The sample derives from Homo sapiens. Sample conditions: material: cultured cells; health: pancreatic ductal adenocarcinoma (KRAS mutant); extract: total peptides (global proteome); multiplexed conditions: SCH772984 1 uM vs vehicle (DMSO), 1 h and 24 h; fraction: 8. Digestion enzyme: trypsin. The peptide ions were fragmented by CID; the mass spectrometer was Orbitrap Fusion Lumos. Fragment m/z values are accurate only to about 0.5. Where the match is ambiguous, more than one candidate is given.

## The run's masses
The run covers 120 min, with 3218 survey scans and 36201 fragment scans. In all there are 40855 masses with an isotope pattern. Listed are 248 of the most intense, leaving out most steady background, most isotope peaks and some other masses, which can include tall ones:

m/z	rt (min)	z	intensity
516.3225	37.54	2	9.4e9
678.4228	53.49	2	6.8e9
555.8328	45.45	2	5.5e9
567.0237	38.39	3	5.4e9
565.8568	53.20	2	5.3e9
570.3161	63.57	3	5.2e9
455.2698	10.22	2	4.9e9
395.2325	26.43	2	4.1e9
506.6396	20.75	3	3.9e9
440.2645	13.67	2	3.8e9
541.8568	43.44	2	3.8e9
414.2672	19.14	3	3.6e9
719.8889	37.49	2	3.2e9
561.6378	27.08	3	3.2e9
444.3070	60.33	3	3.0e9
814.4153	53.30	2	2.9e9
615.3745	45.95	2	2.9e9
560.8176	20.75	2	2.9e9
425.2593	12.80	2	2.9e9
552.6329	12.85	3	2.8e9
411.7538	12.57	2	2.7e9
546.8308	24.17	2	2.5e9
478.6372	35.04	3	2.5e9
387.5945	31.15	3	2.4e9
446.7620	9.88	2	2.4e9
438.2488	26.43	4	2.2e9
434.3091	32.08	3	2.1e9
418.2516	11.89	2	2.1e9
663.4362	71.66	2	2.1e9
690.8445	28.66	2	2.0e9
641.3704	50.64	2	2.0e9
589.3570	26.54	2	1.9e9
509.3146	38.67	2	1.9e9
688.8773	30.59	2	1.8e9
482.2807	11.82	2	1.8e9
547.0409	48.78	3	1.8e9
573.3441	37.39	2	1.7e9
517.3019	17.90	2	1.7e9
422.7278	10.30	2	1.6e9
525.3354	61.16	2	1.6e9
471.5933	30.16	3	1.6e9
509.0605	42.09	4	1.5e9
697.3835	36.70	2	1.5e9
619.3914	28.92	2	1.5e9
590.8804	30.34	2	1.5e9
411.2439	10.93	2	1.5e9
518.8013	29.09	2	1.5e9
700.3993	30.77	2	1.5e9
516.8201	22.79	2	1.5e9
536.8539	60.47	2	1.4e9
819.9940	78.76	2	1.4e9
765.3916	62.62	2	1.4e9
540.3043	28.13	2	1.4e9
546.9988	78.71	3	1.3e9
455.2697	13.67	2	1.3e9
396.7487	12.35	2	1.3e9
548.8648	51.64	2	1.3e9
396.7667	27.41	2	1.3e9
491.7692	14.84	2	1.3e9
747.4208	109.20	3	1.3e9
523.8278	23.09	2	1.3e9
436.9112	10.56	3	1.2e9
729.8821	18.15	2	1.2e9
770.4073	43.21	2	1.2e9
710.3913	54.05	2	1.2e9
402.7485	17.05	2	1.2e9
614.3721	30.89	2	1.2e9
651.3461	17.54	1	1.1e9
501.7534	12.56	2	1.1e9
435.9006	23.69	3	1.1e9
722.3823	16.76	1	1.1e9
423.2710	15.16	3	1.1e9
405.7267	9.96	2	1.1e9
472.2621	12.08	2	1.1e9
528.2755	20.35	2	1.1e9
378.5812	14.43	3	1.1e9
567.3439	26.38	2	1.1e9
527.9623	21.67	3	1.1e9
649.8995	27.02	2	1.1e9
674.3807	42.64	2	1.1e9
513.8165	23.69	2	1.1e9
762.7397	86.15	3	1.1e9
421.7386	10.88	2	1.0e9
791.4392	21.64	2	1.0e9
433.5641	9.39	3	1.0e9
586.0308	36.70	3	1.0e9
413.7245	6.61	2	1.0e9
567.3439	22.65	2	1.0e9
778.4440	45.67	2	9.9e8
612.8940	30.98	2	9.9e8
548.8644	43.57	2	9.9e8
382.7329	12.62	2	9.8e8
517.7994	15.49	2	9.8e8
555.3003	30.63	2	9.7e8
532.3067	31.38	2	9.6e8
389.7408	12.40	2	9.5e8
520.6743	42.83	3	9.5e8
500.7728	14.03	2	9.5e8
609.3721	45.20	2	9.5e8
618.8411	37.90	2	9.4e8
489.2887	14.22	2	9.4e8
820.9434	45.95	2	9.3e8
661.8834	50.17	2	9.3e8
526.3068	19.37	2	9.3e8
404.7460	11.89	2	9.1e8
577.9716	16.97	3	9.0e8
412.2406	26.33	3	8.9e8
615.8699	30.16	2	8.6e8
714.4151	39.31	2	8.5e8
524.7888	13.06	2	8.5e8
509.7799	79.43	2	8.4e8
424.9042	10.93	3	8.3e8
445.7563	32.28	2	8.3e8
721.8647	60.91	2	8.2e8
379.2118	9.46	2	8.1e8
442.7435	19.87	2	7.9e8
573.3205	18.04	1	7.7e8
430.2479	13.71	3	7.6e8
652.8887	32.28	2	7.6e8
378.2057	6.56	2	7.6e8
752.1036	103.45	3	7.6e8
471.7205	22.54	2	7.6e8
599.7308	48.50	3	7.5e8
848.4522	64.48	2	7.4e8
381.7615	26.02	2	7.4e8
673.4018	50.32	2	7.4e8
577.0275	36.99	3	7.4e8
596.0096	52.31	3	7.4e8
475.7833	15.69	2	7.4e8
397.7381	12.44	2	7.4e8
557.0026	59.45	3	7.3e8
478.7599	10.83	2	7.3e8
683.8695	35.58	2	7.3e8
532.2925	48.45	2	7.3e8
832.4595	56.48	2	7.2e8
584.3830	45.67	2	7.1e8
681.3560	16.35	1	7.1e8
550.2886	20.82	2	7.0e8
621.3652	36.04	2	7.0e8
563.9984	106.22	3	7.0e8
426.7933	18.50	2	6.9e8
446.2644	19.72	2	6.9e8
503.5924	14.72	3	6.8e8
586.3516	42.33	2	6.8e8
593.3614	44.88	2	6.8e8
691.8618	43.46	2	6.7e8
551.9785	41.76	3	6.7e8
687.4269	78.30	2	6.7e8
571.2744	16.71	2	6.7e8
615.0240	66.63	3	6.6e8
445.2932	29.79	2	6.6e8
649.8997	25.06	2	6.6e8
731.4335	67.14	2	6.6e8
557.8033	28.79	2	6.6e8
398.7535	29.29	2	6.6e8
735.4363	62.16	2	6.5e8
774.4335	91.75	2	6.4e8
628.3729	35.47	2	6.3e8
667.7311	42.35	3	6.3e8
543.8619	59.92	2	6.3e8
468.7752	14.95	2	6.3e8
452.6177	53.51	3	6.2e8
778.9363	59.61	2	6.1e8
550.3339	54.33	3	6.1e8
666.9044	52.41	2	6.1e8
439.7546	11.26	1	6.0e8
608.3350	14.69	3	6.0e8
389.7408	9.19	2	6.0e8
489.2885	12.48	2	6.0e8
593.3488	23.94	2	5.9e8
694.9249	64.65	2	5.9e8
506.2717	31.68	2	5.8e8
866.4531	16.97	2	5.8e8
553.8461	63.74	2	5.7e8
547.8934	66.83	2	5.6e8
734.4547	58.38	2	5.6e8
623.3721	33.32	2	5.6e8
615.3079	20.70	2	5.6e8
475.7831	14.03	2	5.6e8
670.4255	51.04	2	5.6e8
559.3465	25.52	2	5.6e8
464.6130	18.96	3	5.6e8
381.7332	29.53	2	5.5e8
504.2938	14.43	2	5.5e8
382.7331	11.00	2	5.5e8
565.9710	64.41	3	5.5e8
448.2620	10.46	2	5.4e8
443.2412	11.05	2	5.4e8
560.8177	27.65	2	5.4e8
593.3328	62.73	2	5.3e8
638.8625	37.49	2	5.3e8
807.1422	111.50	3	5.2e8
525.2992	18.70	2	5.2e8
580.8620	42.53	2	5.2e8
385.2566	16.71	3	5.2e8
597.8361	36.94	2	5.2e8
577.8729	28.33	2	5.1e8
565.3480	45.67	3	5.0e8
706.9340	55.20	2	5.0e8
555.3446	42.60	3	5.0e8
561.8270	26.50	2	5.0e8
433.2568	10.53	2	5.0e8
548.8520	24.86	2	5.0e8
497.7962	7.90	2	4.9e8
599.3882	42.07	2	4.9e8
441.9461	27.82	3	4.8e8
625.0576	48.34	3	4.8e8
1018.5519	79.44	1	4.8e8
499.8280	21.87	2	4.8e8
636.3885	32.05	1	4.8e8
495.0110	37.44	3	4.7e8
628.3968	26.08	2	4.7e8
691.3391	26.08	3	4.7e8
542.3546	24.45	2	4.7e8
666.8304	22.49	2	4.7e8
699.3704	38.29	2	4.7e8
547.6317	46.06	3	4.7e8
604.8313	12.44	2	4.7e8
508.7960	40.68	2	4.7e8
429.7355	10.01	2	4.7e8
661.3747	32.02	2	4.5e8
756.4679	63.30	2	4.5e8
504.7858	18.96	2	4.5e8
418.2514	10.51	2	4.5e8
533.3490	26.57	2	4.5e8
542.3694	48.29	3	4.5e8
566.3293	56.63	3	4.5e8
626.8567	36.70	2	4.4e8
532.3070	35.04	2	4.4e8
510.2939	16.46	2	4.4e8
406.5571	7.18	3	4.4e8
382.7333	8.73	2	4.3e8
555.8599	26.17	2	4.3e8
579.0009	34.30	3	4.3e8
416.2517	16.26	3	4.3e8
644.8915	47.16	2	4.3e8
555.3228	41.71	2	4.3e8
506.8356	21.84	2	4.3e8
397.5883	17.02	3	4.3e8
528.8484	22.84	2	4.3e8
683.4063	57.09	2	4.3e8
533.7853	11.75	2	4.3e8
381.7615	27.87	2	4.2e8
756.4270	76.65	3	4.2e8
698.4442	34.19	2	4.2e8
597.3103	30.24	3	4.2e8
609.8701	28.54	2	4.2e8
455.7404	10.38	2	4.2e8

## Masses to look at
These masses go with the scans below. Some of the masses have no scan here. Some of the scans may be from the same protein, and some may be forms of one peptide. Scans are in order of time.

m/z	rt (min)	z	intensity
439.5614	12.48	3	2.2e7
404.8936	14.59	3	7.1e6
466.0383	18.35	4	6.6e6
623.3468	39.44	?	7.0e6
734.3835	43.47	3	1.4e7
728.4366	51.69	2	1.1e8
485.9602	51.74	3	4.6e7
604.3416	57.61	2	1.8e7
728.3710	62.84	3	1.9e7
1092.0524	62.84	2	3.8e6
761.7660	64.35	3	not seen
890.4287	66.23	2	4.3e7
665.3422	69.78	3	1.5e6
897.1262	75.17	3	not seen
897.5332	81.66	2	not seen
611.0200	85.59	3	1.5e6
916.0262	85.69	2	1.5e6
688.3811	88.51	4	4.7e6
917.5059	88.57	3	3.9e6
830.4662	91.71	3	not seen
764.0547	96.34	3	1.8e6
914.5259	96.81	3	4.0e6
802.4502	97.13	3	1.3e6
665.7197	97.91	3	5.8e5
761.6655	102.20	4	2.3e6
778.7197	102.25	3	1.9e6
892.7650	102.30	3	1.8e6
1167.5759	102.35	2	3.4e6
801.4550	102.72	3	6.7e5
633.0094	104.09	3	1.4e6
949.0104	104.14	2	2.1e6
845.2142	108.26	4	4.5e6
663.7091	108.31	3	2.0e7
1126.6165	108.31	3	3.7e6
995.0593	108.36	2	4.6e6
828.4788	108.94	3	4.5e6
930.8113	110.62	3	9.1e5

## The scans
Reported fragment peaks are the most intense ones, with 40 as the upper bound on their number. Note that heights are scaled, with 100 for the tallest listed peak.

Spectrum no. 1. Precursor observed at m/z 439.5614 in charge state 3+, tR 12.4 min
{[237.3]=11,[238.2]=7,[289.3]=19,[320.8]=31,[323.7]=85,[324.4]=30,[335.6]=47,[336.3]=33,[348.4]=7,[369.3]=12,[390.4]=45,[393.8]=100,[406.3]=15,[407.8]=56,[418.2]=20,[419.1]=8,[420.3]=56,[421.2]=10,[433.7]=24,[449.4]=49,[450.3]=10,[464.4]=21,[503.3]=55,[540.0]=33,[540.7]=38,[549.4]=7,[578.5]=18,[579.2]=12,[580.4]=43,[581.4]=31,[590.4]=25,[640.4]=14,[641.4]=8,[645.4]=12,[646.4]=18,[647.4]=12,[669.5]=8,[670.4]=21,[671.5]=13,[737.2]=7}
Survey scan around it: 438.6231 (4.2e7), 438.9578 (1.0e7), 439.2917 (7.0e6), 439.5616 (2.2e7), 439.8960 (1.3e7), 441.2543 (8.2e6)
Possible identities:
1) (tmtpro)-DC(cam)PHISQR - high, 99%
Explained peaks: 320.8 = y(5)++, 369.3 = y(6)++, 390.4 = y(3), 407.8 = b(4)++, 420.3 = b(1), 421.2 = b(1) isotope, 433.7 = p-H2O+++, 449.4 = y(7)++, 464.4 = b(5)++, 503.3 = y(4), 580.4 = b(2), 640.4 = y(5), 641.4 = y(5) isotope

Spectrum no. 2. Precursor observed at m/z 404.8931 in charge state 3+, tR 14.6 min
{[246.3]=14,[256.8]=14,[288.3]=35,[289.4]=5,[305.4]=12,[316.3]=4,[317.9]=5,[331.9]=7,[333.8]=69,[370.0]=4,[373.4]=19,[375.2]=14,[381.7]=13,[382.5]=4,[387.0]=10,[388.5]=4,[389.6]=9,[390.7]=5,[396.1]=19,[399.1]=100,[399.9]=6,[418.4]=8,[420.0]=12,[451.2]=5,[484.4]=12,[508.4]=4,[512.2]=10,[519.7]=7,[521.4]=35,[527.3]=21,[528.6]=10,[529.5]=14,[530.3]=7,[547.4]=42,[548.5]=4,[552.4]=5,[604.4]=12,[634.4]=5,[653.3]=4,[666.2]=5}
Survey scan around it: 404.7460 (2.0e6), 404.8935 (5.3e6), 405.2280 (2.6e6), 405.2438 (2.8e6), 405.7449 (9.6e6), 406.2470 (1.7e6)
Possible identities:
1) (tmtpro)-LEGPHEAR - high, 99%
Explained peaks: 246.3 = y(2), 256.8 = y(4)++, 305.4 = y(5)++, 333.8 = y(6)++, 375.2 = y(3), 399.1 = p-H2O+++, 418.4 = b(1), 420.0 = b(5)++, 484.4 = b(6)++, 512.2 = y(4), 529.5 = b(2)-H2O, 547.4 = b(2), 548.5 = b(2) isotope, 604.4 = b(3)

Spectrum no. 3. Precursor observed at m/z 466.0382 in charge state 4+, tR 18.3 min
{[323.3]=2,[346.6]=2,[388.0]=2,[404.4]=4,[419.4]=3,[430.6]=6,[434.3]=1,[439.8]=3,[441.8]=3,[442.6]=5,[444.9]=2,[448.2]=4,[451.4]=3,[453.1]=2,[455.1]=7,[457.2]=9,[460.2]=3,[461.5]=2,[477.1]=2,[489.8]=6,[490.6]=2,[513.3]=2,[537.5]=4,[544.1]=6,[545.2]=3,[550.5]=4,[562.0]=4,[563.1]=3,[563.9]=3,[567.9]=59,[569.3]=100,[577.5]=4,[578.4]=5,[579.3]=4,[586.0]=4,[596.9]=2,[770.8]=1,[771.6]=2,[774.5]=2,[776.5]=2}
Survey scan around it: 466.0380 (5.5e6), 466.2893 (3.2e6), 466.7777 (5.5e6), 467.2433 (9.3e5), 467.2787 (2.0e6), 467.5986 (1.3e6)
Possible identities:
1) (tmtpro)-RTEATDK(tmtpro)K(tmtpro) - fairly high, 90%
Explained peaks: 451.4 = y(1), 489.8 = b(6)++, 550.5 = y(4)++, 586.0 = y(5)++

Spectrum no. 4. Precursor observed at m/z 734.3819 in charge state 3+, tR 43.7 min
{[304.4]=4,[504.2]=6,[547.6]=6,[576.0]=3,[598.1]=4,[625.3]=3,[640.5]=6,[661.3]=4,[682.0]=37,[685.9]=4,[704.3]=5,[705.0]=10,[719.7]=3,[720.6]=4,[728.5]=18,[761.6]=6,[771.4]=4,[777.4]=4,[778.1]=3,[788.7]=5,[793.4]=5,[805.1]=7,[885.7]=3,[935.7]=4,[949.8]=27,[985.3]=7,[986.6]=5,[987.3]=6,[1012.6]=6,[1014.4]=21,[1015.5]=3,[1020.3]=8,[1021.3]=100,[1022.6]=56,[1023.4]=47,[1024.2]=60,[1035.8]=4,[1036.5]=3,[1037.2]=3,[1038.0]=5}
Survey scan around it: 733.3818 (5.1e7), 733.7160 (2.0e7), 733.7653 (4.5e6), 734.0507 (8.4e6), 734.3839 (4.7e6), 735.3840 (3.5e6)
Possible identities:
1) (tmtpro)-GAVEK(tmtpro)GEELSC(cam)EER - high, 99%
Explained peaks: 640.5 = b(7)++, 661.3 = b(4), 705.0 = b(8)++, 728.5 = p-H2O+++, 761.6 = b(9)++, 793.4 = y(6), 805.1 = b(10)++, 949.8 = b(12)++, 1014.4 = b(13)++

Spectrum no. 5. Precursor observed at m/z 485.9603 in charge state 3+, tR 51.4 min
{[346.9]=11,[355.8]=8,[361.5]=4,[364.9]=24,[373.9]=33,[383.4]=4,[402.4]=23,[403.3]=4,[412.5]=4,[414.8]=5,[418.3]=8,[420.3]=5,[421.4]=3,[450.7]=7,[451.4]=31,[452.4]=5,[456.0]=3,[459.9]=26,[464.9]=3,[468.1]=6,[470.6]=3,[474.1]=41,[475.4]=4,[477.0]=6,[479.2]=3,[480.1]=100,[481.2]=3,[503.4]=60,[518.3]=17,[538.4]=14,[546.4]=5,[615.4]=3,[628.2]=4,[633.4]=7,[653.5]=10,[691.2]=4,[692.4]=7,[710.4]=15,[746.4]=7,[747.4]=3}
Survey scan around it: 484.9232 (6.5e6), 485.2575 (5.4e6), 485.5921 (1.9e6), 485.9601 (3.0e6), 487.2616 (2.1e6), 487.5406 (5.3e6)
Possible identities:
1) (tmtpro)-IQSLGDSK(tmtpro) - high, 99%
Explained peaks: 346.9 = y(4)-H2O++, 355.8 = y(4)++, 364.9 = b(4)-H2O++, 373.9 = b(4)++, 402.4 = b(5)++, 418.3 = b(1), 451.4 = y(1), 452.4 = y(1) isotope, 456.0 = y(6)++, 459.9 = b(6)++, 480.1 = p-H2O+++, 503.4 = b(7)++, 518.3 = a(2), 538.4 = y(2), 546.4 = b(2), 615.4 = b(3)-H2O, 633.4 = b(3), 653.5 = y(3), 710.4 = y(4)

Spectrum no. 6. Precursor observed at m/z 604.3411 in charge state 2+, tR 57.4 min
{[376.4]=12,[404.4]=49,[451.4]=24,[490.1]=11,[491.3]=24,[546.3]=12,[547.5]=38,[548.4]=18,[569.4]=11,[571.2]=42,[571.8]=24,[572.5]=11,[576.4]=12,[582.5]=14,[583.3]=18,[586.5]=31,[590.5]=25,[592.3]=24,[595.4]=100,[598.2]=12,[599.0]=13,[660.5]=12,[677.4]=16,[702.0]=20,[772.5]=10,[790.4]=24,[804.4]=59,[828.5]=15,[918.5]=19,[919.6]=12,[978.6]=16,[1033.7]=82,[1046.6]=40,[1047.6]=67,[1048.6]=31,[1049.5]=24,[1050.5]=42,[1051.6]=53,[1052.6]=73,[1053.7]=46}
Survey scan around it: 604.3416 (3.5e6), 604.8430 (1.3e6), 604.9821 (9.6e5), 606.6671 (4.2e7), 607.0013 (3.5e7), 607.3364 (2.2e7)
Possible identities:
1) (tmtpro)-VWSLQDR - high, 98%
Explained peaks: 376.4 = a(1), 404.4 = b(1), 572.5 = b(2)-H2O, 590.5 = b(2), 595.4 = p-H2O++, 677.4 = b(3), 772.5 = b(4)-H2O, 790.4 = b(4), 804.4 = y(6), 918.5 = b(5), 919.6 = b(5) isotope, 1033.7 = b(6)

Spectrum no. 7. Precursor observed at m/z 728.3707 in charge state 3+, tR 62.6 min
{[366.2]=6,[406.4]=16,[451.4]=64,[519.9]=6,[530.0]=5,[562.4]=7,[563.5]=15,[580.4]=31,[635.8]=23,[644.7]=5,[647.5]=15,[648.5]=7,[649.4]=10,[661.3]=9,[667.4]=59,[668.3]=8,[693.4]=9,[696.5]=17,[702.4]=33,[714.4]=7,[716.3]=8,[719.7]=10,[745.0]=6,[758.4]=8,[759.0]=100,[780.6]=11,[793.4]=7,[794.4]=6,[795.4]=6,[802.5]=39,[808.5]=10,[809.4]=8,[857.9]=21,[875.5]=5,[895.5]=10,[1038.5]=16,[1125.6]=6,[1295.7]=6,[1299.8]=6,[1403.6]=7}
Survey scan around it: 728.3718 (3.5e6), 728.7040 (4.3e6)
Possible identities:
1) (tmtpro)-TPEEGGYSYDISEK(tmtpro) - high, 99%
Explained peaks: 406.4 = b(1), 451.4 = y(1), 519.9 = b(7)++, 530.0 = y(6)++, 562.4 = y(2)-H2O, 563.5 = b(8)++, 580.4 = y(2), 635.8 = b(9)-H2O++, 649.4 = y(3)-H2O, 667.4 = y(3), 668.3 = y(3) isotope, 693.4 = b(10)-H2O++, 702.4 = b(10)++, 759.0 = b(11)++, 780.6 = y(4), 793.4 = b(12)-H2O++, 802.5 = b(12)++, 857.9 = b(13)-H2O++, 875.5 = b(6), 895.5 = y(5), 1038.5 = b(7), 1125.6 = b(8), 1403.6 = b(10)

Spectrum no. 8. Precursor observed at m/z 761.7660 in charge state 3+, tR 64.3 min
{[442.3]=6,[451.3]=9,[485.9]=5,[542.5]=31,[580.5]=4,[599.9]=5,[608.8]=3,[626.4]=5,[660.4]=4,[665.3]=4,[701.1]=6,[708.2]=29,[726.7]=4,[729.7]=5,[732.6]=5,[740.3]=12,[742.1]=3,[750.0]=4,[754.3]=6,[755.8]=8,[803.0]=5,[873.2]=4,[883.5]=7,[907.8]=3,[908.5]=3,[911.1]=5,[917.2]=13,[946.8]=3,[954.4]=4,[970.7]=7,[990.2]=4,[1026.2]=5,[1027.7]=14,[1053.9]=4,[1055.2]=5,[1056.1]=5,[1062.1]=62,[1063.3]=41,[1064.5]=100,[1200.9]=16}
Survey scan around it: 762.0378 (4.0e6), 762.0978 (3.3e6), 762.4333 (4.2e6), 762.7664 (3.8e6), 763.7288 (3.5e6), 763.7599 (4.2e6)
Possible identities:
1) (tmtpro)-SAYQEAMDISK(tmtpro)K(tmtpro) - high, 99%
Explained peaks: 451.3 = y(1), 485.9 = y(3)++, 542.5 = y(4)++, 599.9 = y(5)++, 626.4 = b(3), 754.3 = b(4), 755.8 = p-H2O+++, 883.5 = b(5), 911.1 = y(10)++, 917.2 = b(11)++, 946.8 = y(11)++, 954.4 = b(6), 970.7 = y(3)

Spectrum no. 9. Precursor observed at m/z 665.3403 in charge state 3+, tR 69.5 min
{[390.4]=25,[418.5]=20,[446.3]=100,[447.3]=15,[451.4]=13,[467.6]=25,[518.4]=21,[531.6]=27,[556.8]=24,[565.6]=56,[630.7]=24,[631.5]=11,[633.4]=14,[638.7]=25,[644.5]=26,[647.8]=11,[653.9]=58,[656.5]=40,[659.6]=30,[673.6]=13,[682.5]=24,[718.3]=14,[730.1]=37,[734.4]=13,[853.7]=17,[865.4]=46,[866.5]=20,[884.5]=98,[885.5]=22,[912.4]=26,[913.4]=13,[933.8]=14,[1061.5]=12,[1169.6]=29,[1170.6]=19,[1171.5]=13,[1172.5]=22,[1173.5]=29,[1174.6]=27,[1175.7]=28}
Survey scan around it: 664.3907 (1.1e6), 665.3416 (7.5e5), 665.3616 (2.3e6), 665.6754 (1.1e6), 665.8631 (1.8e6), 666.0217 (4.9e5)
Possible identities:
1) (tmtpro)-WENMPVSQSLQTNR - high, 99%
Explained peaks: 390.4 = y(3), 467.6 = y(8)++, 518.4 = y(4), 565.6 = y(10)++, 659.6 = p-H2O+++, 673.6 = b(9)-H2O++, 682.5 = b(9)++, 718.3 = y(6), 730.1 = b(10)-H2O++, 734.4 = b(3), 853.7 = b(12)++, 865.4 = b(4), 866.5 = b(4) isotope, 1061.5 = b(6)

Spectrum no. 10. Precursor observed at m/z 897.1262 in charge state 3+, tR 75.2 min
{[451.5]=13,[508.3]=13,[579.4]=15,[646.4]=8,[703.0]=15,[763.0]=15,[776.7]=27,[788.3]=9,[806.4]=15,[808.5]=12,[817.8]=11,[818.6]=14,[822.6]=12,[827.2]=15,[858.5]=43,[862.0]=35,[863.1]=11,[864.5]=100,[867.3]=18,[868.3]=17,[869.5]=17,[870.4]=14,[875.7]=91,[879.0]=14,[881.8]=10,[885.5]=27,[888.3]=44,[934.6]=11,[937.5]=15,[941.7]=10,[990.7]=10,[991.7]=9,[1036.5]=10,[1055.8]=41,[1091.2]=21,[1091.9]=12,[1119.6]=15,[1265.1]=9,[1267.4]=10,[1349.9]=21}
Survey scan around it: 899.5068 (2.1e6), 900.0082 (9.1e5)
Possible identities:
1) (tmtpro)-MHSPQTSAM(ox)LFTVDNEAGK(tmtpro) picked at isotope +1 - fairly high, 95%
2) (tmtpro)-M(ox)HSPQTSAMLFTVDNEAGK(tmtpro) picked at isotope +1 - very low, 5%
Too few site-determining ions to place the modification firmly.
Explained peaks (best match): 508.3 = y(2), 579.4 = y(3), 646.4 = b(9)++, 703.0 = b(10)++, 776.7 = b(11)++, 808.5 = y(12)++, 822.6 = y(5), 827.2 = b(12)++, 885.5 = b(5), 937.5 = y(6), 1036.5 = y(7), 1055.8 = b(16)++, 1091.2 = b(17)++, 1119.6 = b(18)++ or y(8)-H2O

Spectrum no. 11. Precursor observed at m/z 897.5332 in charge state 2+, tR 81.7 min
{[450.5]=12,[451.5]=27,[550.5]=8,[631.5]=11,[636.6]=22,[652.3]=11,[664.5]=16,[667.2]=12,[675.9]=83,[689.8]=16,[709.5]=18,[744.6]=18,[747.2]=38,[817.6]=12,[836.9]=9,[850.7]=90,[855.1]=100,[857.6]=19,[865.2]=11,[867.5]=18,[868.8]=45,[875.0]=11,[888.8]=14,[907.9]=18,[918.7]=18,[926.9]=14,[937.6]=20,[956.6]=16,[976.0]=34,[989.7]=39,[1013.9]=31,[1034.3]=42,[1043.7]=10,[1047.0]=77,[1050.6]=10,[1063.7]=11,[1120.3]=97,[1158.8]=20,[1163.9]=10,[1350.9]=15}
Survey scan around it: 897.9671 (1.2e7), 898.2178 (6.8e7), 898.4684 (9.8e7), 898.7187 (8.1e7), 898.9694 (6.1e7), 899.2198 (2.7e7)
Possible identities:
1) (tmtpro)-NVLLLGEDGAGK(tmtpro) - fairly high, 90%
Explained peaks: 451.5 = y(1), 631.5 = b(3), 636.6 = y(4), 744.6 = b(4), 857.6 = b(5), 888.8 = p-H2O++, 937.6 = y(7), 1043.7 = b(7), 1050.6 = y(8), 1158.8 = b(8), 1163.9 = y(9)

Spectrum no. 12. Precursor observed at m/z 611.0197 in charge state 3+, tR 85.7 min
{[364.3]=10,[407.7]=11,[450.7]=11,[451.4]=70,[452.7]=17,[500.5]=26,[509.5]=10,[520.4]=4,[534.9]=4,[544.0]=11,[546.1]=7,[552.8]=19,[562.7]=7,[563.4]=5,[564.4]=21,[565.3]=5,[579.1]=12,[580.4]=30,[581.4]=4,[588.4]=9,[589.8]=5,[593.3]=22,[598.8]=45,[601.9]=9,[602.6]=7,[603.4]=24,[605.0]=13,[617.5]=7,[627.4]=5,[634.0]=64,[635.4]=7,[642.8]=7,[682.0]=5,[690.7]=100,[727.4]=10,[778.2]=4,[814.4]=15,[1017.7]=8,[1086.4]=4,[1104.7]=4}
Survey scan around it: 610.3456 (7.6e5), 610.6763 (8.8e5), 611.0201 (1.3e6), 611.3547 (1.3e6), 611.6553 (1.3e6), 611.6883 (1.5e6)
Possible identities:
1) (tmtpro)-VLANN(deam)SLSFEK(tmtpro) - medium, 65%
2) (tmtpro)-VLAN(deam)NSLSFEK(tmtpro) - very low, 30%
Too few site-determining ions to place the modification firmly.
Explained peaks (best match): 364.3 = y(3)++, 407.7 = y(4)++, 451.4 = y(1), 500.5 = b(7)-H2O++, 509.5 = b(7)++, 544.0 = b(8)-H2O++, 552.8 = b(8)++, 563.4 = y(2)-NH3, 580.4 = y(2), 581.4 = y(2) isotope, 588.4 = b(3), 605.0 = p-H2O+++, 617.5 = b(9)-H2O++, 682.0 = b(10)-H2O++, 690.7 = b(10)++, 727.4 = y(3), 814.4 = y(4), 1017.7 = b(7), 1104.7 = b(8)

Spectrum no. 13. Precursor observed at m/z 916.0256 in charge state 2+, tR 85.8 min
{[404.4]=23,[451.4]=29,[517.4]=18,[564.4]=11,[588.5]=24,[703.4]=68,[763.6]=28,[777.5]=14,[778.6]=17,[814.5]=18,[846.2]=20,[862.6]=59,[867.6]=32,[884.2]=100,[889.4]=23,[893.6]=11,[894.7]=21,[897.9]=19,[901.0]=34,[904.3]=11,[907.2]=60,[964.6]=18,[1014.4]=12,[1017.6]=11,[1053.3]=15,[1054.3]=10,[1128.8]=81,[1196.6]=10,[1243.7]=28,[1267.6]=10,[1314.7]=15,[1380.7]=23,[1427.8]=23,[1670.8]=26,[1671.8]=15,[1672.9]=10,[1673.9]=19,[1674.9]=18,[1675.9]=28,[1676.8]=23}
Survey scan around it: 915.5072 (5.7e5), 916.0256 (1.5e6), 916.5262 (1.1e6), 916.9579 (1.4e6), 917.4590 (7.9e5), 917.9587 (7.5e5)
Possible identities:
1) (tmtpro)-VLAN(deam)NSLSFEK(tmtpro) - high, 98%
Explained peaks: 404.4 = b(1), 451.4 = y(1), 517.4 = b(2), 588.5 = b(3), 703.4 = b(4), 814.5 = y(4), 907.2 = p-H2O++, 1017.6 = b(7), 1128.8 = y(7), 1243.7 = y(8), 1314.7 = y(9), 1380.7 = b(10), 1427.8 = y(10)

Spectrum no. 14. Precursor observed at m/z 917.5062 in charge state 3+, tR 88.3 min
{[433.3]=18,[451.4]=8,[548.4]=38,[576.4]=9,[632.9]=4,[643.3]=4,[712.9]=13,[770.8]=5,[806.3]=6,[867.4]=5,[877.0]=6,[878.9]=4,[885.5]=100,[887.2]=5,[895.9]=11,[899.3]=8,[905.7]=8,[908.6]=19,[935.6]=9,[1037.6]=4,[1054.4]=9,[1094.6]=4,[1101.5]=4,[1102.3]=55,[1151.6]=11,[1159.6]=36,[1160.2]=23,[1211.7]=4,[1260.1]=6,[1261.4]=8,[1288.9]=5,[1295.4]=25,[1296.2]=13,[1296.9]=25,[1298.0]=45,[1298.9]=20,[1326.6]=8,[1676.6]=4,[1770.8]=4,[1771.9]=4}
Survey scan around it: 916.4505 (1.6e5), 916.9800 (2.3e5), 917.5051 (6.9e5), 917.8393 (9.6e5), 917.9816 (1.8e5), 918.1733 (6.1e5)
Possible identities:
1) (tmtpro)-QPLYEFEDC(cam)LGGGK(tmtpro)PK(tmtpro) - high, 99%
Explained peaks: 433.3 = b(1), 451.4 = y(1), 548.4 = y(2), 576.4 = y(6)++, 632.9 = y(7)++, 712.9 = y(8)++, 770.8 = y(9)++, 806.3 = b(4), 877.0 = b(13)-H2O++, 885.5 = b(13)++, 908.6 = y(11)++, 935.6 = b(5), 1037.6 = y(4), 1054.4 = y(13)++ or a(6), 1094.6 = y(5), 1102.3 = b(14)++, 1151.6 = y(6), 1159.6 = y(15)++, 1211.7 = b(7), 1326.6 = b(8), 1770.8 = b(13), 1771.9 = b(13) isotope

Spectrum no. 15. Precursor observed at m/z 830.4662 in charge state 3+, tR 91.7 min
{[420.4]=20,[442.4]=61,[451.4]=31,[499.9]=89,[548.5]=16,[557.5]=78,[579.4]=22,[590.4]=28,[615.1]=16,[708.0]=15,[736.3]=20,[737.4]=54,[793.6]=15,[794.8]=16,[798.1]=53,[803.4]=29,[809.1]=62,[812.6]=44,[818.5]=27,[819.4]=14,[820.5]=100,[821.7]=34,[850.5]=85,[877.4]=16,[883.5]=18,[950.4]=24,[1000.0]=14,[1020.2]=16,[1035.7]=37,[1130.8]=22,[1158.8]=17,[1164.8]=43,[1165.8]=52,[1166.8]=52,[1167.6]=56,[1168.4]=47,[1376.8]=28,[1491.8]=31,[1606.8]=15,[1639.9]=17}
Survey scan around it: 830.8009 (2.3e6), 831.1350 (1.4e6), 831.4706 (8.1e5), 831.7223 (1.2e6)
Possible identities:
1) (tmtpro)-DAVFIPAGWDN(deam)DK(tmtpro)K(tmtpro) - high, 99%
Explained peaks: 420.4 = b(1), 442.4 = y(2)++, 451.4 = y(1), 499.9 = y(3)++, 557.5 = y(4)++, 590.4 = b(3), 615.1 = y(5)++, 708.0 = y(6)++, 736.3 = y(7)++, 737.4 = b(4), 820.5 = y(9)++, 850.5 = b(5), 877.4 = y(10)++, 883.5 = y(2), 950.4 = y(11)++, 1000.0 = y(12)++, 1020.2 = b(13)++, 1035.7 = y(13)++, 1376.8 = b(10), 1491.8 = b(11), 1606.8 = b(12), 1639.9 = y(9)

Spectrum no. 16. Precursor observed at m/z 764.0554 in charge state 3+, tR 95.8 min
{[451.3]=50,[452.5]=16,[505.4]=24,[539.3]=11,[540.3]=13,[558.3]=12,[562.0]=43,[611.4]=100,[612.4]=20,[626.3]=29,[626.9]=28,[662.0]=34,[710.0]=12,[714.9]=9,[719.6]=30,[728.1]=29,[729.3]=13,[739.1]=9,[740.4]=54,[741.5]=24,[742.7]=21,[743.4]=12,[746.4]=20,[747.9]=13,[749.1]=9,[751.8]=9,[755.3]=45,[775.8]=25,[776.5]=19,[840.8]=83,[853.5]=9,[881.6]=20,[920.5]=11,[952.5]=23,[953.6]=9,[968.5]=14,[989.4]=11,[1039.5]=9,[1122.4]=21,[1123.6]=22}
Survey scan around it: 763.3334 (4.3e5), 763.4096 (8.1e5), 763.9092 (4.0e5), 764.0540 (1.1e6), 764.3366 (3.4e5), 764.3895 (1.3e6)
Possible identities:
1) (tmtpro)-FGGDEAAGLEADLEC(cam)K(tmtpro) - high, 99%
Explained peaks: 451.3 = y(1), 452.5 = y(1) isotope, 505.4 = b(8)++, 562.0 = b(9)++, 611.4 = y(2), 612.4 = y(2) isotope, 626.3 = b(10)++, 662.0 = b(11)++, 719.6 = b(12)++, 740.4 = y(3), 741.5 = y(3) isotope, 775.8 = b(13)++, 840.8 = b(14)++, 853.5 = y(4), 952.5 = b(7), 953.6 = b(7) isotope, 968.5 = y(5), 1039.5 = y(6), 1122.4 = b(9)

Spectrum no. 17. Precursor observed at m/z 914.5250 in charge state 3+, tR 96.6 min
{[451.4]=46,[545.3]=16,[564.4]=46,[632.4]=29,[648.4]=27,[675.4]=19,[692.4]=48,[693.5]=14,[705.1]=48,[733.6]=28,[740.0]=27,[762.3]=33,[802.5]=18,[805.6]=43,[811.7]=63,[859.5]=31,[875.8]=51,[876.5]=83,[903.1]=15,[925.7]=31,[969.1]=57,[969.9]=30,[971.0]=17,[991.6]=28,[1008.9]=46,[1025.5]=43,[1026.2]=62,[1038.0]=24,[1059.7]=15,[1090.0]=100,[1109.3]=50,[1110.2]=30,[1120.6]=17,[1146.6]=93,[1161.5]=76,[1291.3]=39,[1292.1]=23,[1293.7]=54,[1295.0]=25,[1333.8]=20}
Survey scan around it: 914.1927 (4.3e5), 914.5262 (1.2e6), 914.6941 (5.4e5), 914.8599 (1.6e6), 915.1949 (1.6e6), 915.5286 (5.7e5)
Possible identities:
1) (tmtpro)-K(tmtpro)EGEENIGGVEWLQIK(tmtpro) - high, 99%
Explained peaks: 451.4 = y(1), 564.4 = y(2), 648.4 = b(6)++, 675.4 = y(3)-NH3, 692.4 = y(3), 693.5 = y(3) isotope, 705.1 = b(7)++, 733.6 = b(8)++, 762.3 = b(9)++, 802.5 = b(10)-H2O++, 805.6 = y(4), 811.7 = b(10)++, 875.8 = b(11)++, 969.1 = b(12)++, 991.6 = y(5), 1025.5 = b(13)++, 1090.0 = b(14)++, 1120.6 = y(6), 1146.6 = b(15)++, 1333.8 = y(9)

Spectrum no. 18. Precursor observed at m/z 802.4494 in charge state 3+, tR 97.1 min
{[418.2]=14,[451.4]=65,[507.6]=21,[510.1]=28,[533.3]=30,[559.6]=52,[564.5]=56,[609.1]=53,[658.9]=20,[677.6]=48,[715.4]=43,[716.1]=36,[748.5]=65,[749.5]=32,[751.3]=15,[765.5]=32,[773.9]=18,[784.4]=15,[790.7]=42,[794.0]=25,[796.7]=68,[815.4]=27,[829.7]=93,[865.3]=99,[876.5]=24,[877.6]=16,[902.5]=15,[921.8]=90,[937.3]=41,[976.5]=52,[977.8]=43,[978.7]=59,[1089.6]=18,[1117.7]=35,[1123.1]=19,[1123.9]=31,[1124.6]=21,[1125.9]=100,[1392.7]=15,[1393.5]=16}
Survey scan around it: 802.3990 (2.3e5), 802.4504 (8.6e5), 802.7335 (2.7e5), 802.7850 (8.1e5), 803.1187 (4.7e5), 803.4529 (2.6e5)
Possible identities:
1) (tmtpro)-LDSLQDIGMDHQALLK(tmtpro) - high, 99%
Explained peaks: 418.2 = b(1), 451.4 = y(1), 507.6 = y(6)++, 533.3 = b(2), 564.5 = y(2), 658.9 = y(9)++, 677.6 = y(3), 715.4 = y(10)++, 748.5 = y(4), 749.5 = y(4) isotope, 765.5 = b(11)++, 796.7 = p-H2O+++, 829.7 = b(12)++, 865.3 = b(13)++, 876.5 = y(5), 877.6 = y(5) isotope, 921.8 = b(14)++, 937.3 = y(14)++, 976.5 = b(6), 1089.6 = b(7), 1392.7 = b(10)

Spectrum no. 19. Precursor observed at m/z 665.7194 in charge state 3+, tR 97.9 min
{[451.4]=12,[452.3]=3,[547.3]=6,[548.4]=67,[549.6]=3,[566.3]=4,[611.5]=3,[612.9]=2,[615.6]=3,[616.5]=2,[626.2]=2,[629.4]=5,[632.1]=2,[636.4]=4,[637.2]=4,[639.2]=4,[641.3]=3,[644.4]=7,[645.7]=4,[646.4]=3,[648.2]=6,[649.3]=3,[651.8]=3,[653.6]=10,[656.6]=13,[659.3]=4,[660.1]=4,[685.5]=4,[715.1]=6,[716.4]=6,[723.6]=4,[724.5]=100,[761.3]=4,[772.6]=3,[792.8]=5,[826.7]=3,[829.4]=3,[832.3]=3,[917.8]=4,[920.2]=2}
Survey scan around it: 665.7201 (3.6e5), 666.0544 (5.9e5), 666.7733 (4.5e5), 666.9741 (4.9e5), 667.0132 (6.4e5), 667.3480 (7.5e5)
Possible identities:
1) (tmtpro)-ELTLADC(cam)NLLPK(tmtpro) - fairly high, 90%
Explained peaks: 451.4 = y(1), 452.3 = y(1) isotope, 547.3 = b(2), 548.4 = y(2), 549.6 = y(2) isotope, 648.2 = b(3), 649.3 = b(3) isotope, 724.5 = b(10)++, 761.3 = b(4)

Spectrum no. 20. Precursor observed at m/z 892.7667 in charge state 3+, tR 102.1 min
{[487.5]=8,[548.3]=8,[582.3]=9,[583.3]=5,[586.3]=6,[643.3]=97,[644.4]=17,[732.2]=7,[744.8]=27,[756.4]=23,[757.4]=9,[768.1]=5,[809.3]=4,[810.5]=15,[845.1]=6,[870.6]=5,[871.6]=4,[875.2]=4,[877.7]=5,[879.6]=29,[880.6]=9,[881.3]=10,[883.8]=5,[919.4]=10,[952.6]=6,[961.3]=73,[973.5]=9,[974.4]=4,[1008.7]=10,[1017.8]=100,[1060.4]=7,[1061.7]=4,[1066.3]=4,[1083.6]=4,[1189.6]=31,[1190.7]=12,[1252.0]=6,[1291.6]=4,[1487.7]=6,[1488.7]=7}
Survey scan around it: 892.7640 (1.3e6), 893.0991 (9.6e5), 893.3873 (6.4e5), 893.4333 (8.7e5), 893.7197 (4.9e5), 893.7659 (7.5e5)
Possible identities:
1) (tmtpro)-YNPMYSEPVDQEYLPEELR - high, 99%
Explained peaks: 487.5 = b(5)++, 582.3 = b(2), 643.3 = y(5), 644.4 = y(5) isotope, 744.8 = y(12)++, 756.4 = y(6), 757.4 = y(6) isotope, 810.5 = b(4), 870.6 = b(12)-H2O++, 879.6 = b(12)++, 919.4 = y(7), 961.3 = b(13)++, 973.5 = b(5), 974.4 = b(5) isotope, 1008.7 = b(14)-H2O++, 1017.8 = b(14)++, 1060.4 = b(6), 1066.3 = b(15)++, 1189.6 = b(7), 1190.7 = b(7) isotope, 1291.6 = y(10), 1487.7 = y(12)

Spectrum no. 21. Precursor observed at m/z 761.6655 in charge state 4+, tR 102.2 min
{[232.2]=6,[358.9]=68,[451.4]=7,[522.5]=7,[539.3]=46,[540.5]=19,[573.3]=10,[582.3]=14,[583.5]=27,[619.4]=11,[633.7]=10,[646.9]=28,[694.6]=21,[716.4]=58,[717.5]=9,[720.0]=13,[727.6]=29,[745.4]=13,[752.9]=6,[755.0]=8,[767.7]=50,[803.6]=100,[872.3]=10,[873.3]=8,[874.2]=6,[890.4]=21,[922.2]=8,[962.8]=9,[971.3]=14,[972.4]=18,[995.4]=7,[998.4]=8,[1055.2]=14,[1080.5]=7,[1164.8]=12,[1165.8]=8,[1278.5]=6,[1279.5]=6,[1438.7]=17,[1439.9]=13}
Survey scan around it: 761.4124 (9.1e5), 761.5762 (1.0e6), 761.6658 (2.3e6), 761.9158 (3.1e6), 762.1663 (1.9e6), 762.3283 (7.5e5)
Possible identities:
1) (tmtpro)-FELPMGTTEQPPLPQQTQPPAK(tmtpro) - fairly high, 90%
Explained peaks: 358.9 = y(4)++, 451.4 = y(1), 522.5 = y(2), 619.4 = y(3), 694.6 = b(3), 716.4 = y(4), 717.5 = y(4) isotope, 720.0 = b(10)++, 755.0 = y(11)++, 803.6 = y(12)++, 922.2 = b(14)++, 1080.5 = b(7), 1164.8 = b(18)++, 1438.7 = b(10), 1439.9 = b(10) isotope

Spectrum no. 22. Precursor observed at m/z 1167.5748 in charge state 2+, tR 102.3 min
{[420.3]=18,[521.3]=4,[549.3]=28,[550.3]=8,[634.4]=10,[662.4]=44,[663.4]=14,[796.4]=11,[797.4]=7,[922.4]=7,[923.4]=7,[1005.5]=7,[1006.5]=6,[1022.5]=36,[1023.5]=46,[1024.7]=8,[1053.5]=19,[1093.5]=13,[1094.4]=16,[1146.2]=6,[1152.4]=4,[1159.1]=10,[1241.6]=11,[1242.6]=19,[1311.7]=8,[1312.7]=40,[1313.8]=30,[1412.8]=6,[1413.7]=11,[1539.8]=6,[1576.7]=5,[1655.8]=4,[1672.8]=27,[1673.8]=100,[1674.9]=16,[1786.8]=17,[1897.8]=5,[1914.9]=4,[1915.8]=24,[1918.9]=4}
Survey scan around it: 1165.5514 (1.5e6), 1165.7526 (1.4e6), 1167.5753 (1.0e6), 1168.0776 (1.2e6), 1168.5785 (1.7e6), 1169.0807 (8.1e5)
Possible identities:
1) (tmtpro)-DELPYTFAAPESYEELR - high, 99%
Explained peaks: 420.3 = b(1), 521.3 = a(2), 549.3 = b(2), 550.3 = b(2) isotope, 634.4 = a(3), 662.4 = b(3), 663.4 = b(3) isotope, 796.4 = y(6), 797.4 = y(6) isotope, 922.4 = b(5), 1022.5 = y(8), 1023.5 = b(6), 1024.7 = b(6) isotope, 1093.5 = y(9), 1152.4 = b(7)-H2O, 1241.6 = b(8), 1311.7 = y(11), 1312.7 = b(9), 1313.8 = b(9) isotope, 1412.8 = y(12), 1655.8 = y(14)-NH3, 1672.8 = y(14), 1897.8 = y(16)-NH3, 1914.9 = y(16)

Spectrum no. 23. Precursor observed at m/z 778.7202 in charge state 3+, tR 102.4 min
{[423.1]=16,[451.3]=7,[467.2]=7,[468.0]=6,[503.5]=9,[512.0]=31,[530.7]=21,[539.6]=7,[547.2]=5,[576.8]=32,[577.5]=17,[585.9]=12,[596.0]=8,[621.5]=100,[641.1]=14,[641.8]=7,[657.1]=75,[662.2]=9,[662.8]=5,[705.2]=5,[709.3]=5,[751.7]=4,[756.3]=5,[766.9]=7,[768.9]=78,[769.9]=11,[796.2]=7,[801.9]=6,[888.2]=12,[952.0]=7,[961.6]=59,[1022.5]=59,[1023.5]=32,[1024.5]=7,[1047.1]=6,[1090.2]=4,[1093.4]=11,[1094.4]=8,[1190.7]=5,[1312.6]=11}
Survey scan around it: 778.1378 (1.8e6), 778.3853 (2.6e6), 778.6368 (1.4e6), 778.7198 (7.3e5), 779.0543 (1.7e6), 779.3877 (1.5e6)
Same neutral mass as scan 22, in a different charge state and at about the same time. Shared peaks include scan 22's b(3), b(9), y(6), y(8) and y(9).
Possible identities:
1) (tmtpro)-DELPYTFAAPESYEELR - fairly high, 90%
Explained peaks: 512.0 = y(8)++, 547.2 = y(9)++, 585.9 = b(7)++, 621.5 = b(8)++, 657.1 = b(9)++, 662.2 = b(3), 709.3 = y(5), 796.2 = y(6), 1022.5 = y(8), 1093.4 = y(9), 1094.4 = y(9) isotope, 1312.6 = b(9)

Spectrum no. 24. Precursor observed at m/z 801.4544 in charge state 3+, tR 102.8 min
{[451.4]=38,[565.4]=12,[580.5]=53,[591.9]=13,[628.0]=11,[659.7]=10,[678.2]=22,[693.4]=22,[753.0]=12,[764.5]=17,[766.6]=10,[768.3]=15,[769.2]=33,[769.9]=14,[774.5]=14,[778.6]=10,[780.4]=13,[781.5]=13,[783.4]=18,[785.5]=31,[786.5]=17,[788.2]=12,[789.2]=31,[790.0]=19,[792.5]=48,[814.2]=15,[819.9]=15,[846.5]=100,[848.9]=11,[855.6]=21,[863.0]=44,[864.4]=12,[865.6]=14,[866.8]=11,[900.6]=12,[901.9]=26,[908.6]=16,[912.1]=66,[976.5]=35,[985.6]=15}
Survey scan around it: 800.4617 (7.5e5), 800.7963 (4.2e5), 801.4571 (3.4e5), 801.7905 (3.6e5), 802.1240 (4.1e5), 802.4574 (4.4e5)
Possible identities:
1) (tmtpro)-ELYAGM(ox)PTIQITALEK(tmtpro) - high, 99%
Explained peaks: 451.4 = y(1), 580.5 = y(2), 693.4 = y(3), 764.5 = y(4), 783.4 = y(11)++, 819.9 = b(12)++, 855.6 = b(13)++, 865.6 = y(5), 912.1 = b(14)++, 976.5 = b(15)++, 985.6 = b(6)

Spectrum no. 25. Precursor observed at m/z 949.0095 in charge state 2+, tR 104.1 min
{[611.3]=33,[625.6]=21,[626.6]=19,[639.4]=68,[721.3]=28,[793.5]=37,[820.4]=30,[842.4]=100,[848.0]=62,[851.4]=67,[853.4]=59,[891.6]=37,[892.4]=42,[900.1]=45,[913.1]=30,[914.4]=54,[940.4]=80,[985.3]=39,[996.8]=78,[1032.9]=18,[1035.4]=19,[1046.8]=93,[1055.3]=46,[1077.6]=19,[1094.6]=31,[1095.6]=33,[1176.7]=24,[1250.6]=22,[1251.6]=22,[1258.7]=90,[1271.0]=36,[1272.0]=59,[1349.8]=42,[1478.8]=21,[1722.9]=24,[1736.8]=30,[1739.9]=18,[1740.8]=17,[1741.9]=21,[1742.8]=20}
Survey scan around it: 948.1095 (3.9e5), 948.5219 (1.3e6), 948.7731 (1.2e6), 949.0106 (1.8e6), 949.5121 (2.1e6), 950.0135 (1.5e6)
Possible identities:
1) (tmtpro)-NGYPDLIVGAFGVDR - fairly high, 90%
Explained peaks: 611.3 = a(3), 639.4 = b(3), 721.3 = y(7), 820.4 = y(8), 851.4 = b(5), 940.4 = p-H2O++, 1046.8 = y(10), 1077.6 = b(7), 1176.7 = b(8), 1258.7 = y(12), 1478.8 = y(14), 1722.9 = b(14)

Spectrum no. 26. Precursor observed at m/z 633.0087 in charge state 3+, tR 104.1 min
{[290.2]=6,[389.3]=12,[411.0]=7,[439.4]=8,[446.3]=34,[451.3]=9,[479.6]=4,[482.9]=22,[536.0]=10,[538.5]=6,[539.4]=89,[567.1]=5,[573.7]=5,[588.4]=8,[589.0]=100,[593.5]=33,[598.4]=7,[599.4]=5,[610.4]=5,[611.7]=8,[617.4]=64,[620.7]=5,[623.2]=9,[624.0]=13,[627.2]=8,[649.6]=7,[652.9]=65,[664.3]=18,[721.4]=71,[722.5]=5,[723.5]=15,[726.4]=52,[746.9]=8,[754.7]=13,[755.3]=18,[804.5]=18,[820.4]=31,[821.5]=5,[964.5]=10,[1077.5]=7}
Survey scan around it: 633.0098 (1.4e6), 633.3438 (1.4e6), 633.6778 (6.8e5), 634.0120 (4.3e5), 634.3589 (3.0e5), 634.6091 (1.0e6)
The same neutral mass as scan 25, at another charge and at about the same time. Recurring here: scan 25's b(7), y(7) and y(8).
Possible identities:
1) (tmtpro)-NGYPDLIVGAFGVDR - high, 99%
Explained peaks: 290.2 = y(2), 389.3 = y(3), 411.0 = y(8)++, 446.3 = y(4), 482.9 = b(6)++, 539.4 = b(7)++, 589.0 = b(8)++, 593.5 = y(5), 617.4 = b(9)++, 627.2 = p-H2O+++, 652.9 = b(10)++, 664.3 = y(6), 721.4 = y(7), 722.5 = y(7) isotope, 726.4 = b(11)++, 755.3 = b(12)++, 804.5 = b(13)++, 820.4 = y(8), 821.5 = y(8) isotope, 964.5 = b(6), 1077.5 = b(7)

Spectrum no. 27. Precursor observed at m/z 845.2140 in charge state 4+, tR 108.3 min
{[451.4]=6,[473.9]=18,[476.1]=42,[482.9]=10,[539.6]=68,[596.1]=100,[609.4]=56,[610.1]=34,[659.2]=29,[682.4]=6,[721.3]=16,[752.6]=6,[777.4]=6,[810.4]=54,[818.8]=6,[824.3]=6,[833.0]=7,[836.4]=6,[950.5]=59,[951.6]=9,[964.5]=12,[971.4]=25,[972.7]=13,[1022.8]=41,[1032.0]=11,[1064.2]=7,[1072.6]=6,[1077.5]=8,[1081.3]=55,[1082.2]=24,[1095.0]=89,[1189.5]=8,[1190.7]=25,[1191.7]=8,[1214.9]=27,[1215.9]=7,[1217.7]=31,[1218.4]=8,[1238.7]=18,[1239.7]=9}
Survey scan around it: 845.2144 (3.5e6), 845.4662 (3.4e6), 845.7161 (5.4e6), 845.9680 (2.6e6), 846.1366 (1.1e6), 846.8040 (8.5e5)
Possible identities:
1) (tmtpro)-NETVSEILPSTC(cam)IVTLVPGIPTGDEK(tmtpro) - fairly high, 90%
Explained peaks: 451.4 = y(1), 476.1 = y(6)++, 482.9 = b(6)++, 539.6 = b(7)++, 596.1 = b(8)++, 609.4 = y(9)++, 659.2 = y(10)++, 752.6 = y(4), 836.4 = y(5)-NH3, 950.5 = y(6), 951.6 = y(6) isotope, 964.5 = b(6), 1022.8 = b(16)-H2O++, 1032.0 = b(16)++, 1077.5 = b(7), 1081.3 = b(17)++, 1095.0 = y(18)++, 1190.7 = b(8), 1191.7 = b(8) isotope, 1214.9 = b(20)++, 1217.7 = y(9)

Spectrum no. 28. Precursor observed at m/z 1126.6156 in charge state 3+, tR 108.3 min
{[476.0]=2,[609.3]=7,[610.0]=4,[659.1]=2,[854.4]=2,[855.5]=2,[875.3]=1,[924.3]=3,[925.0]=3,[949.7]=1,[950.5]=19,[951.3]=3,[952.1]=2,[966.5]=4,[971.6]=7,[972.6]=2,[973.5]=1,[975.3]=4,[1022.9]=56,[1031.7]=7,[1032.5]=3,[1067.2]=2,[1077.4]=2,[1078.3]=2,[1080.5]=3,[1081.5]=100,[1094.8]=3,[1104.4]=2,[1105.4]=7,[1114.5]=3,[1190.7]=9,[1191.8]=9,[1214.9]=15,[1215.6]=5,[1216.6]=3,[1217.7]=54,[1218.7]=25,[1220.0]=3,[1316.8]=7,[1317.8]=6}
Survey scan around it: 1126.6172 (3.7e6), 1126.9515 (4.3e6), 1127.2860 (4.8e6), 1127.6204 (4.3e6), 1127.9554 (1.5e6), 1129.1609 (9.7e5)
The same neutral mass as scan 27, at another charge and at about the same time. Shared peaks include scan 27's b(16)++, b(17)++, b(20)++, y(6), y(9), y(9)++, y(10)++ and y(18)++.
Possible identities:
1) (tmtpro)-NETVSEILPSTC(cam)IVTLVPGIPTGDEK(tmtpro) - low, 60%
Explained peaks: 609.3 = y(9)++, 659.1 = y(10)++, 950.5 = y(6), 975.3 = b(15)++, 1022.9 = b(16)-H2O++, 1031.7 = b(16)++, 1077.4 = b(7), 1078.3 = b(7) isotope, 1081.5 = b(17)++, 1094.8 = y(18)++, 1190.7 = b(8), 1214.9 = b(20)++, 1217.7 = y(9), 1218.7 = y(9) isotope, 1316.8 = y(10), 1317.8 = y(10) isotope

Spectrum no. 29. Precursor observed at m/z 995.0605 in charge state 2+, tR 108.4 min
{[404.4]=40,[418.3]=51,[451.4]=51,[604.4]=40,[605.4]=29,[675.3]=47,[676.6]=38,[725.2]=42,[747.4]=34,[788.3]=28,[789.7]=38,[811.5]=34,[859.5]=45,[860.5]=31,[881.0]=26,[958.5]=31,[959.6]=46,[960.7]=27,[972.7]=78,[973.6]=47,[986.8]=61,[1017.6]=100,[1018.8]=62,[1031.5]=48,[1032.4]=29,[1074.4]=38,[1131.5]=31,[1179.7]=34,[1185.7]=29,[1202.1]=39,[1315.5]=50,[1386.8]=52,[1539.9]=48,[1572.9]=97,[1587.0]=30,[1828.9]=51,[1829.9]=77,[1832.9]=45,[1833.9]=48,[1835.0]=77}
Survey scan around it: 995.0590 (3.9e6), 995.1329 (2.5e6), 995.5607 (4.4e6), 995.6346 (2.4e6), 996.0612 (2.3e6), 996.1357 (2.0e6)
Possible identities:
1) (tmtpro)-LWALQDFSC(cam)LK(tmtpro) - high, 99%
Explained peaks: 418.3 = b(1), 451.4 = y(1), 604.4 = b(2), 675.3 = b(3), 788.3 = b(4), 811.5 = y(4), 958.5 = y(5), 1031.5 = b(6), 1032.4 = b(6) isotope

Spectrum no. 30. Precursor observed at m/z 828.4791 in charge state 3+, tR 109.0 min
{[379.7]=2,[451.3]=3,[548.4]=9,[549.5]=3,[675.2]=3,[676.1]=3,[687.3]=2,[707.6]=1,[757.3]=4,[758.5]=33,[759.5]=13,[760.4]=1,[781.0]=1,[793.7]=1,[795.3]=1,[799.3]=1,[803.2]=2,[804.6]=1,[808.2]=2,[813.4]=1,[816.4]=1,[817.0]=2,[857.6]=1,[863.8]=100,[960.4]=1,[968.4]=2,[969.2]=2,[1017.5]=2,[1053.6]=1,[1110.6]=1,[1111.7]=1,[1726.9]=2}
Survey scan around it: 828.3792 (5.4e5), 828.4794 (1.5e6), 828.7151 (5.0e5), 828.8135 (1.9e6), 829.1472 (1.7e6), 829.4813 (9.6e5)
Possible identities:
1) (tmtpro)-LFEM(ox)VLGPAAYNVPLPK(tmtpro) - fairly high, 90%
Explained peaks: 379.7 = y(4)++, 451.3 = y(1), 548.4 = y(2), 549.5 = y(2) isotope, 675.2 = b(10)++, 687.3 = y(10)++, 757.3 = b(11)++, 758.5 = y(4), 759.5 = y(4) isotope, 857.6 = y(5), 863.8 = b(13)++, 968.4 = b(15)++, 1053.6 = b(6), 1110.6 = b(7)

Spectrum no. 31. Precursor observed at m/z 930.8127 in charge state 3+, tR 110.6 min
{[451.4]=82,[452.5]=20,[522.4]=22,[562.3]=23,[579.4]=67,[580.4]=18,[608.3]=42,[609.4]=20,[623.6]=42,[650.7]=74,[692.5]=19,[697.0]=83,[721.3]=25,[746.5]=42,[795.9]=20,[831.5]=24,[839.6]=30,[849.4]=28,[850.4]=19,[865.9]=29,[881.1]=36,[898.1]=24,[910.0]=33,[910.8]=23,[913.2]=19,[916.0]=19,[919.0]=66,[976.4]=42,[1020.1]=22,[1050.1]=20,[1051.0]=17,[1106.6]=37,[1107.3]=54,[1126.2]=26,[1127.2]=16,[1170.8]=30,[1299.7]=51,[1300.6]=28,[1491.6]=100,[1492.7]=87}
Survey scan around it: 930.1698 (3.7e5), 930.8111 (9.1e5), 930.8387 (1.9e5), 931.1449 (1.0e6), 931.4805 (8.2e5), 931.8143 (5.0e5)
Possible identities:
1) (tmtpro)-MSN(deam)YDTDLFVPYFEAIQK(tmtpro) - medium, 80%
Explained peaks: 451.4 = y(1), 452.5 = y(1) isotope, 562.3 = y(2)-NH3, 579.4 = y(2), 580.4 = y(2) isotope, 650.7 = y(8)++, 692.5 = y(3), 697.0 = b(9)++, 746.5 = b(10)++, 1050.1 = b(15)++, 1106.6 = b(16)++, 1170.8 = b(17)++, 1299.7 = y(8), 1300.6 = y(8) isotope, 1491.6 = b(10), 1492.7 = b(10) isotope

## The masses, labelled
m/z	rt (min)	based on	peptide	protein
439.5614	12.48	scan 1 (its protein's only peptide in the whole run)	(tmtpro)-DC(cam)PHISQR	POLDIP2 (rests on one peptide)
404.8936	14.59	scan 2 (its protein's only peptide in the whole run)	(tmtpro)-LEGPHEAR	KCNK6 (rests on one peptide)
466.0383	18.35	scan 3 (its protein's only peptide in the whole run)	(tmtpro)-RTEATDK(tmtpro)K(tmtpro)	MAP7 (rests on one peptide)
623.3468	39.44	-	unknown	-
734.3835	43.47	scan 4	(tmtpro)-GAVEK(tmtpro)GEELSC(cam)EER	SFN
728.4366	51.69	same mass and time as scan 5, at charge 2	(tmtpro)-IQSLGDSK(tmtpro)	AARS1
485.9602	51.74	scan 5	(tmtpro)-IQSLGDSK(tmtpro)	AARS1
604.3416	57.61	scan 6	(tmtpro)-VWSLQDR	TBL3
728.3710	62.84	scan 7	(tmtpro)-TPEEGGYSYDISEK(tmtpro)	MAP1B
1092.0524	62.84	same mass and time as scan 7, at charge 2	(tmtpro)-TPEEGGYSYDISEK(tmtpro)	MAP1B
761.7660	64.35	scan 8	(tmtpro)-SAYQEAMDISK(tmtpro)K(tmtpro)	SFN
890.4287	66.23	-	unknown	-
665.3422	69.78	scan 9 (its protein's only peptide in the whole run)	(tmtpro)-WENMPVSQSLQTNR	VPS36 (rests on one peptide)
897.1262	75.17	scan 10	(tmtpro)-MHSPQTSAM(ox)LFTVDNEAGK(tmtpro) picked at isotope +1 (site uncertain)	AARS1
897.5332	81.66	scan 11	(tmtpro)-NVLLLGEDGAGK(tmtpro)	DYNC1LI1
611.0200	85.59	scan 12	(tmtpro)-VLANN(deam)SLSFEK(tmtpro) (site uncertain)	SRP72
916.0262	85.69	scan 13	(tmtpro)-VLAN(deam)NSLSFEK(tmtpro)	SRP72
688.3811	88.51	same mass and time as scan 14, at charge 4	(tmtpro)-QPLYEFEDC(cam)LGGGK(tmtpro)PK(tmtpro)	ATG7
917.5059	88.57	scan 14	(tmtpro)-QPLYEFEDC(cam)LGGGK(tmtpro)PK(tmtpro)	ATG7
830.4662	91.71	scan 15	(tmtpro)-DAVFIPAGWDN(deam)DK(tmtpro)K(tmtpro)	DYNC1LI1
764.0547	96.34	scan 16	(tmtpro)-FGGDEAAGLEADLEC(cam)K(tmtpro)	AARS1
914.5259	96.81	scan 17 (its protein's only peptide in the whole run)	(tmtpro)-K(tmtpro)EGEENIGGVEWLQIK(tmtpro)	GTF3C6 (rests on one peptide)
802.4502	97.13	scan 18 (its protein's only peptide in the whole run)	(tmtpro)-LDSLQDIGMDHQALLK(tmtpro)	NUCB2 (rests on one peptide)
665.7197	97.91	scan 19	(tmtpro)-ELTLADC(cam)NLLPK(tmtpro)	CLIC1 (or a close relative)
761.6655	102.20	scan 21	(tmtpro)-FELPMGTTEQPPLPQQTQPPAK(tmtpro)	CPSF4
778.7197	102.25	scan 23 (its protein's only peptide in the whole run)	(tmtpro)-DELPYTFAAPESYEELR	NOP14 (rests on one peptide)
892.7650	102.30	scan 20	(tmtpro)-YNPMYSEPVDQEYLPEELR	WRNIP1
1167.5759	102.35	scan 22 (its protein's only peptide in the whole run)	(tmtpro)-DELPYTFAAPESYEELR	NOP14 (rests on one peptide)
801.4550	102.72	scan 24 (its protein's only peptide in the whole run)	(tmtpro)-ELYAGM(ox)PTIQITALEK(tmtpro)	HEATR1 (rests on one peptide)
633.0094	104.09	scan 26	(tmtpro)-NGYPDLIVGAFGVDR	ITGAV
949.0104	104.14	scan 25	(tmtpro)-NGYPDLIVGAFGVDR	ITGAV
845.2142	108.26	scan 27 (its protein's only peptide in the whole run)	(tmtpro)-NETVSEILPSTC(cam)IVTLVPGIPTGDEK(tmtpro)	ZNF638 (rests on one peptide)
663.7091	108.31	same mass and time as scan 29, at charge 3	(tmtpro)-LWALQDFSC(cam)LK(tmtpro)	TBL3
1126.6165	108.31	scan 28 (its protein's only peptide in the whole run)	(tmtpro)-NETVSEILPSTC(cam)IVTLVPGIPTGDEK(tmtpro) (uncertain)	ZNF638, if the peptide is right (rests on one peptide)
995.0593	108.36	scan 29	(tmtpro)-LWALQDFSC(cam)LK(tmtpro)	TBL3
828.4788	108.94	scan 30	(tmtpro)-LFEM(ox)VLGPAAYNVPLPK(tmtpro)	IMMT
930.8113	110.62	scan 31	(tmtpro)-MSN(deam)YDTDLFVPYFEAIQK(tmtpro) (uncertain)	AARS1, if the peptide is right

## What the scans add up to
- Scans 4 and 8: 2 peptides of 14-3-3 protein sigma (SFN, P31947). These scans cover residues 28-41 and 149-160 of its 248 residues.
- Scans 5, 10 and 16: 3 peptides of Alanine--tRNA ligase, cytoplasmic (AARS1, P49588). These scans cover residues 138-153, 397-404 and 880-898 of its 968 residues. Scan 31 may belong here too.
- Scans 6 and 29: 2 peptides of Transducin beta-like protein 3 (TBL3, Q12788). These scans cover residues 179-185 and 547-557 of its 808 residues.
- Scans 11 and 15: 2 peptides of Cytoplasmic dynein 1 light intermediate chain 1 (DYNC1LI1, Q9Y6G9). These scans cover residues 69-80 and 319-332 of its 523 residues.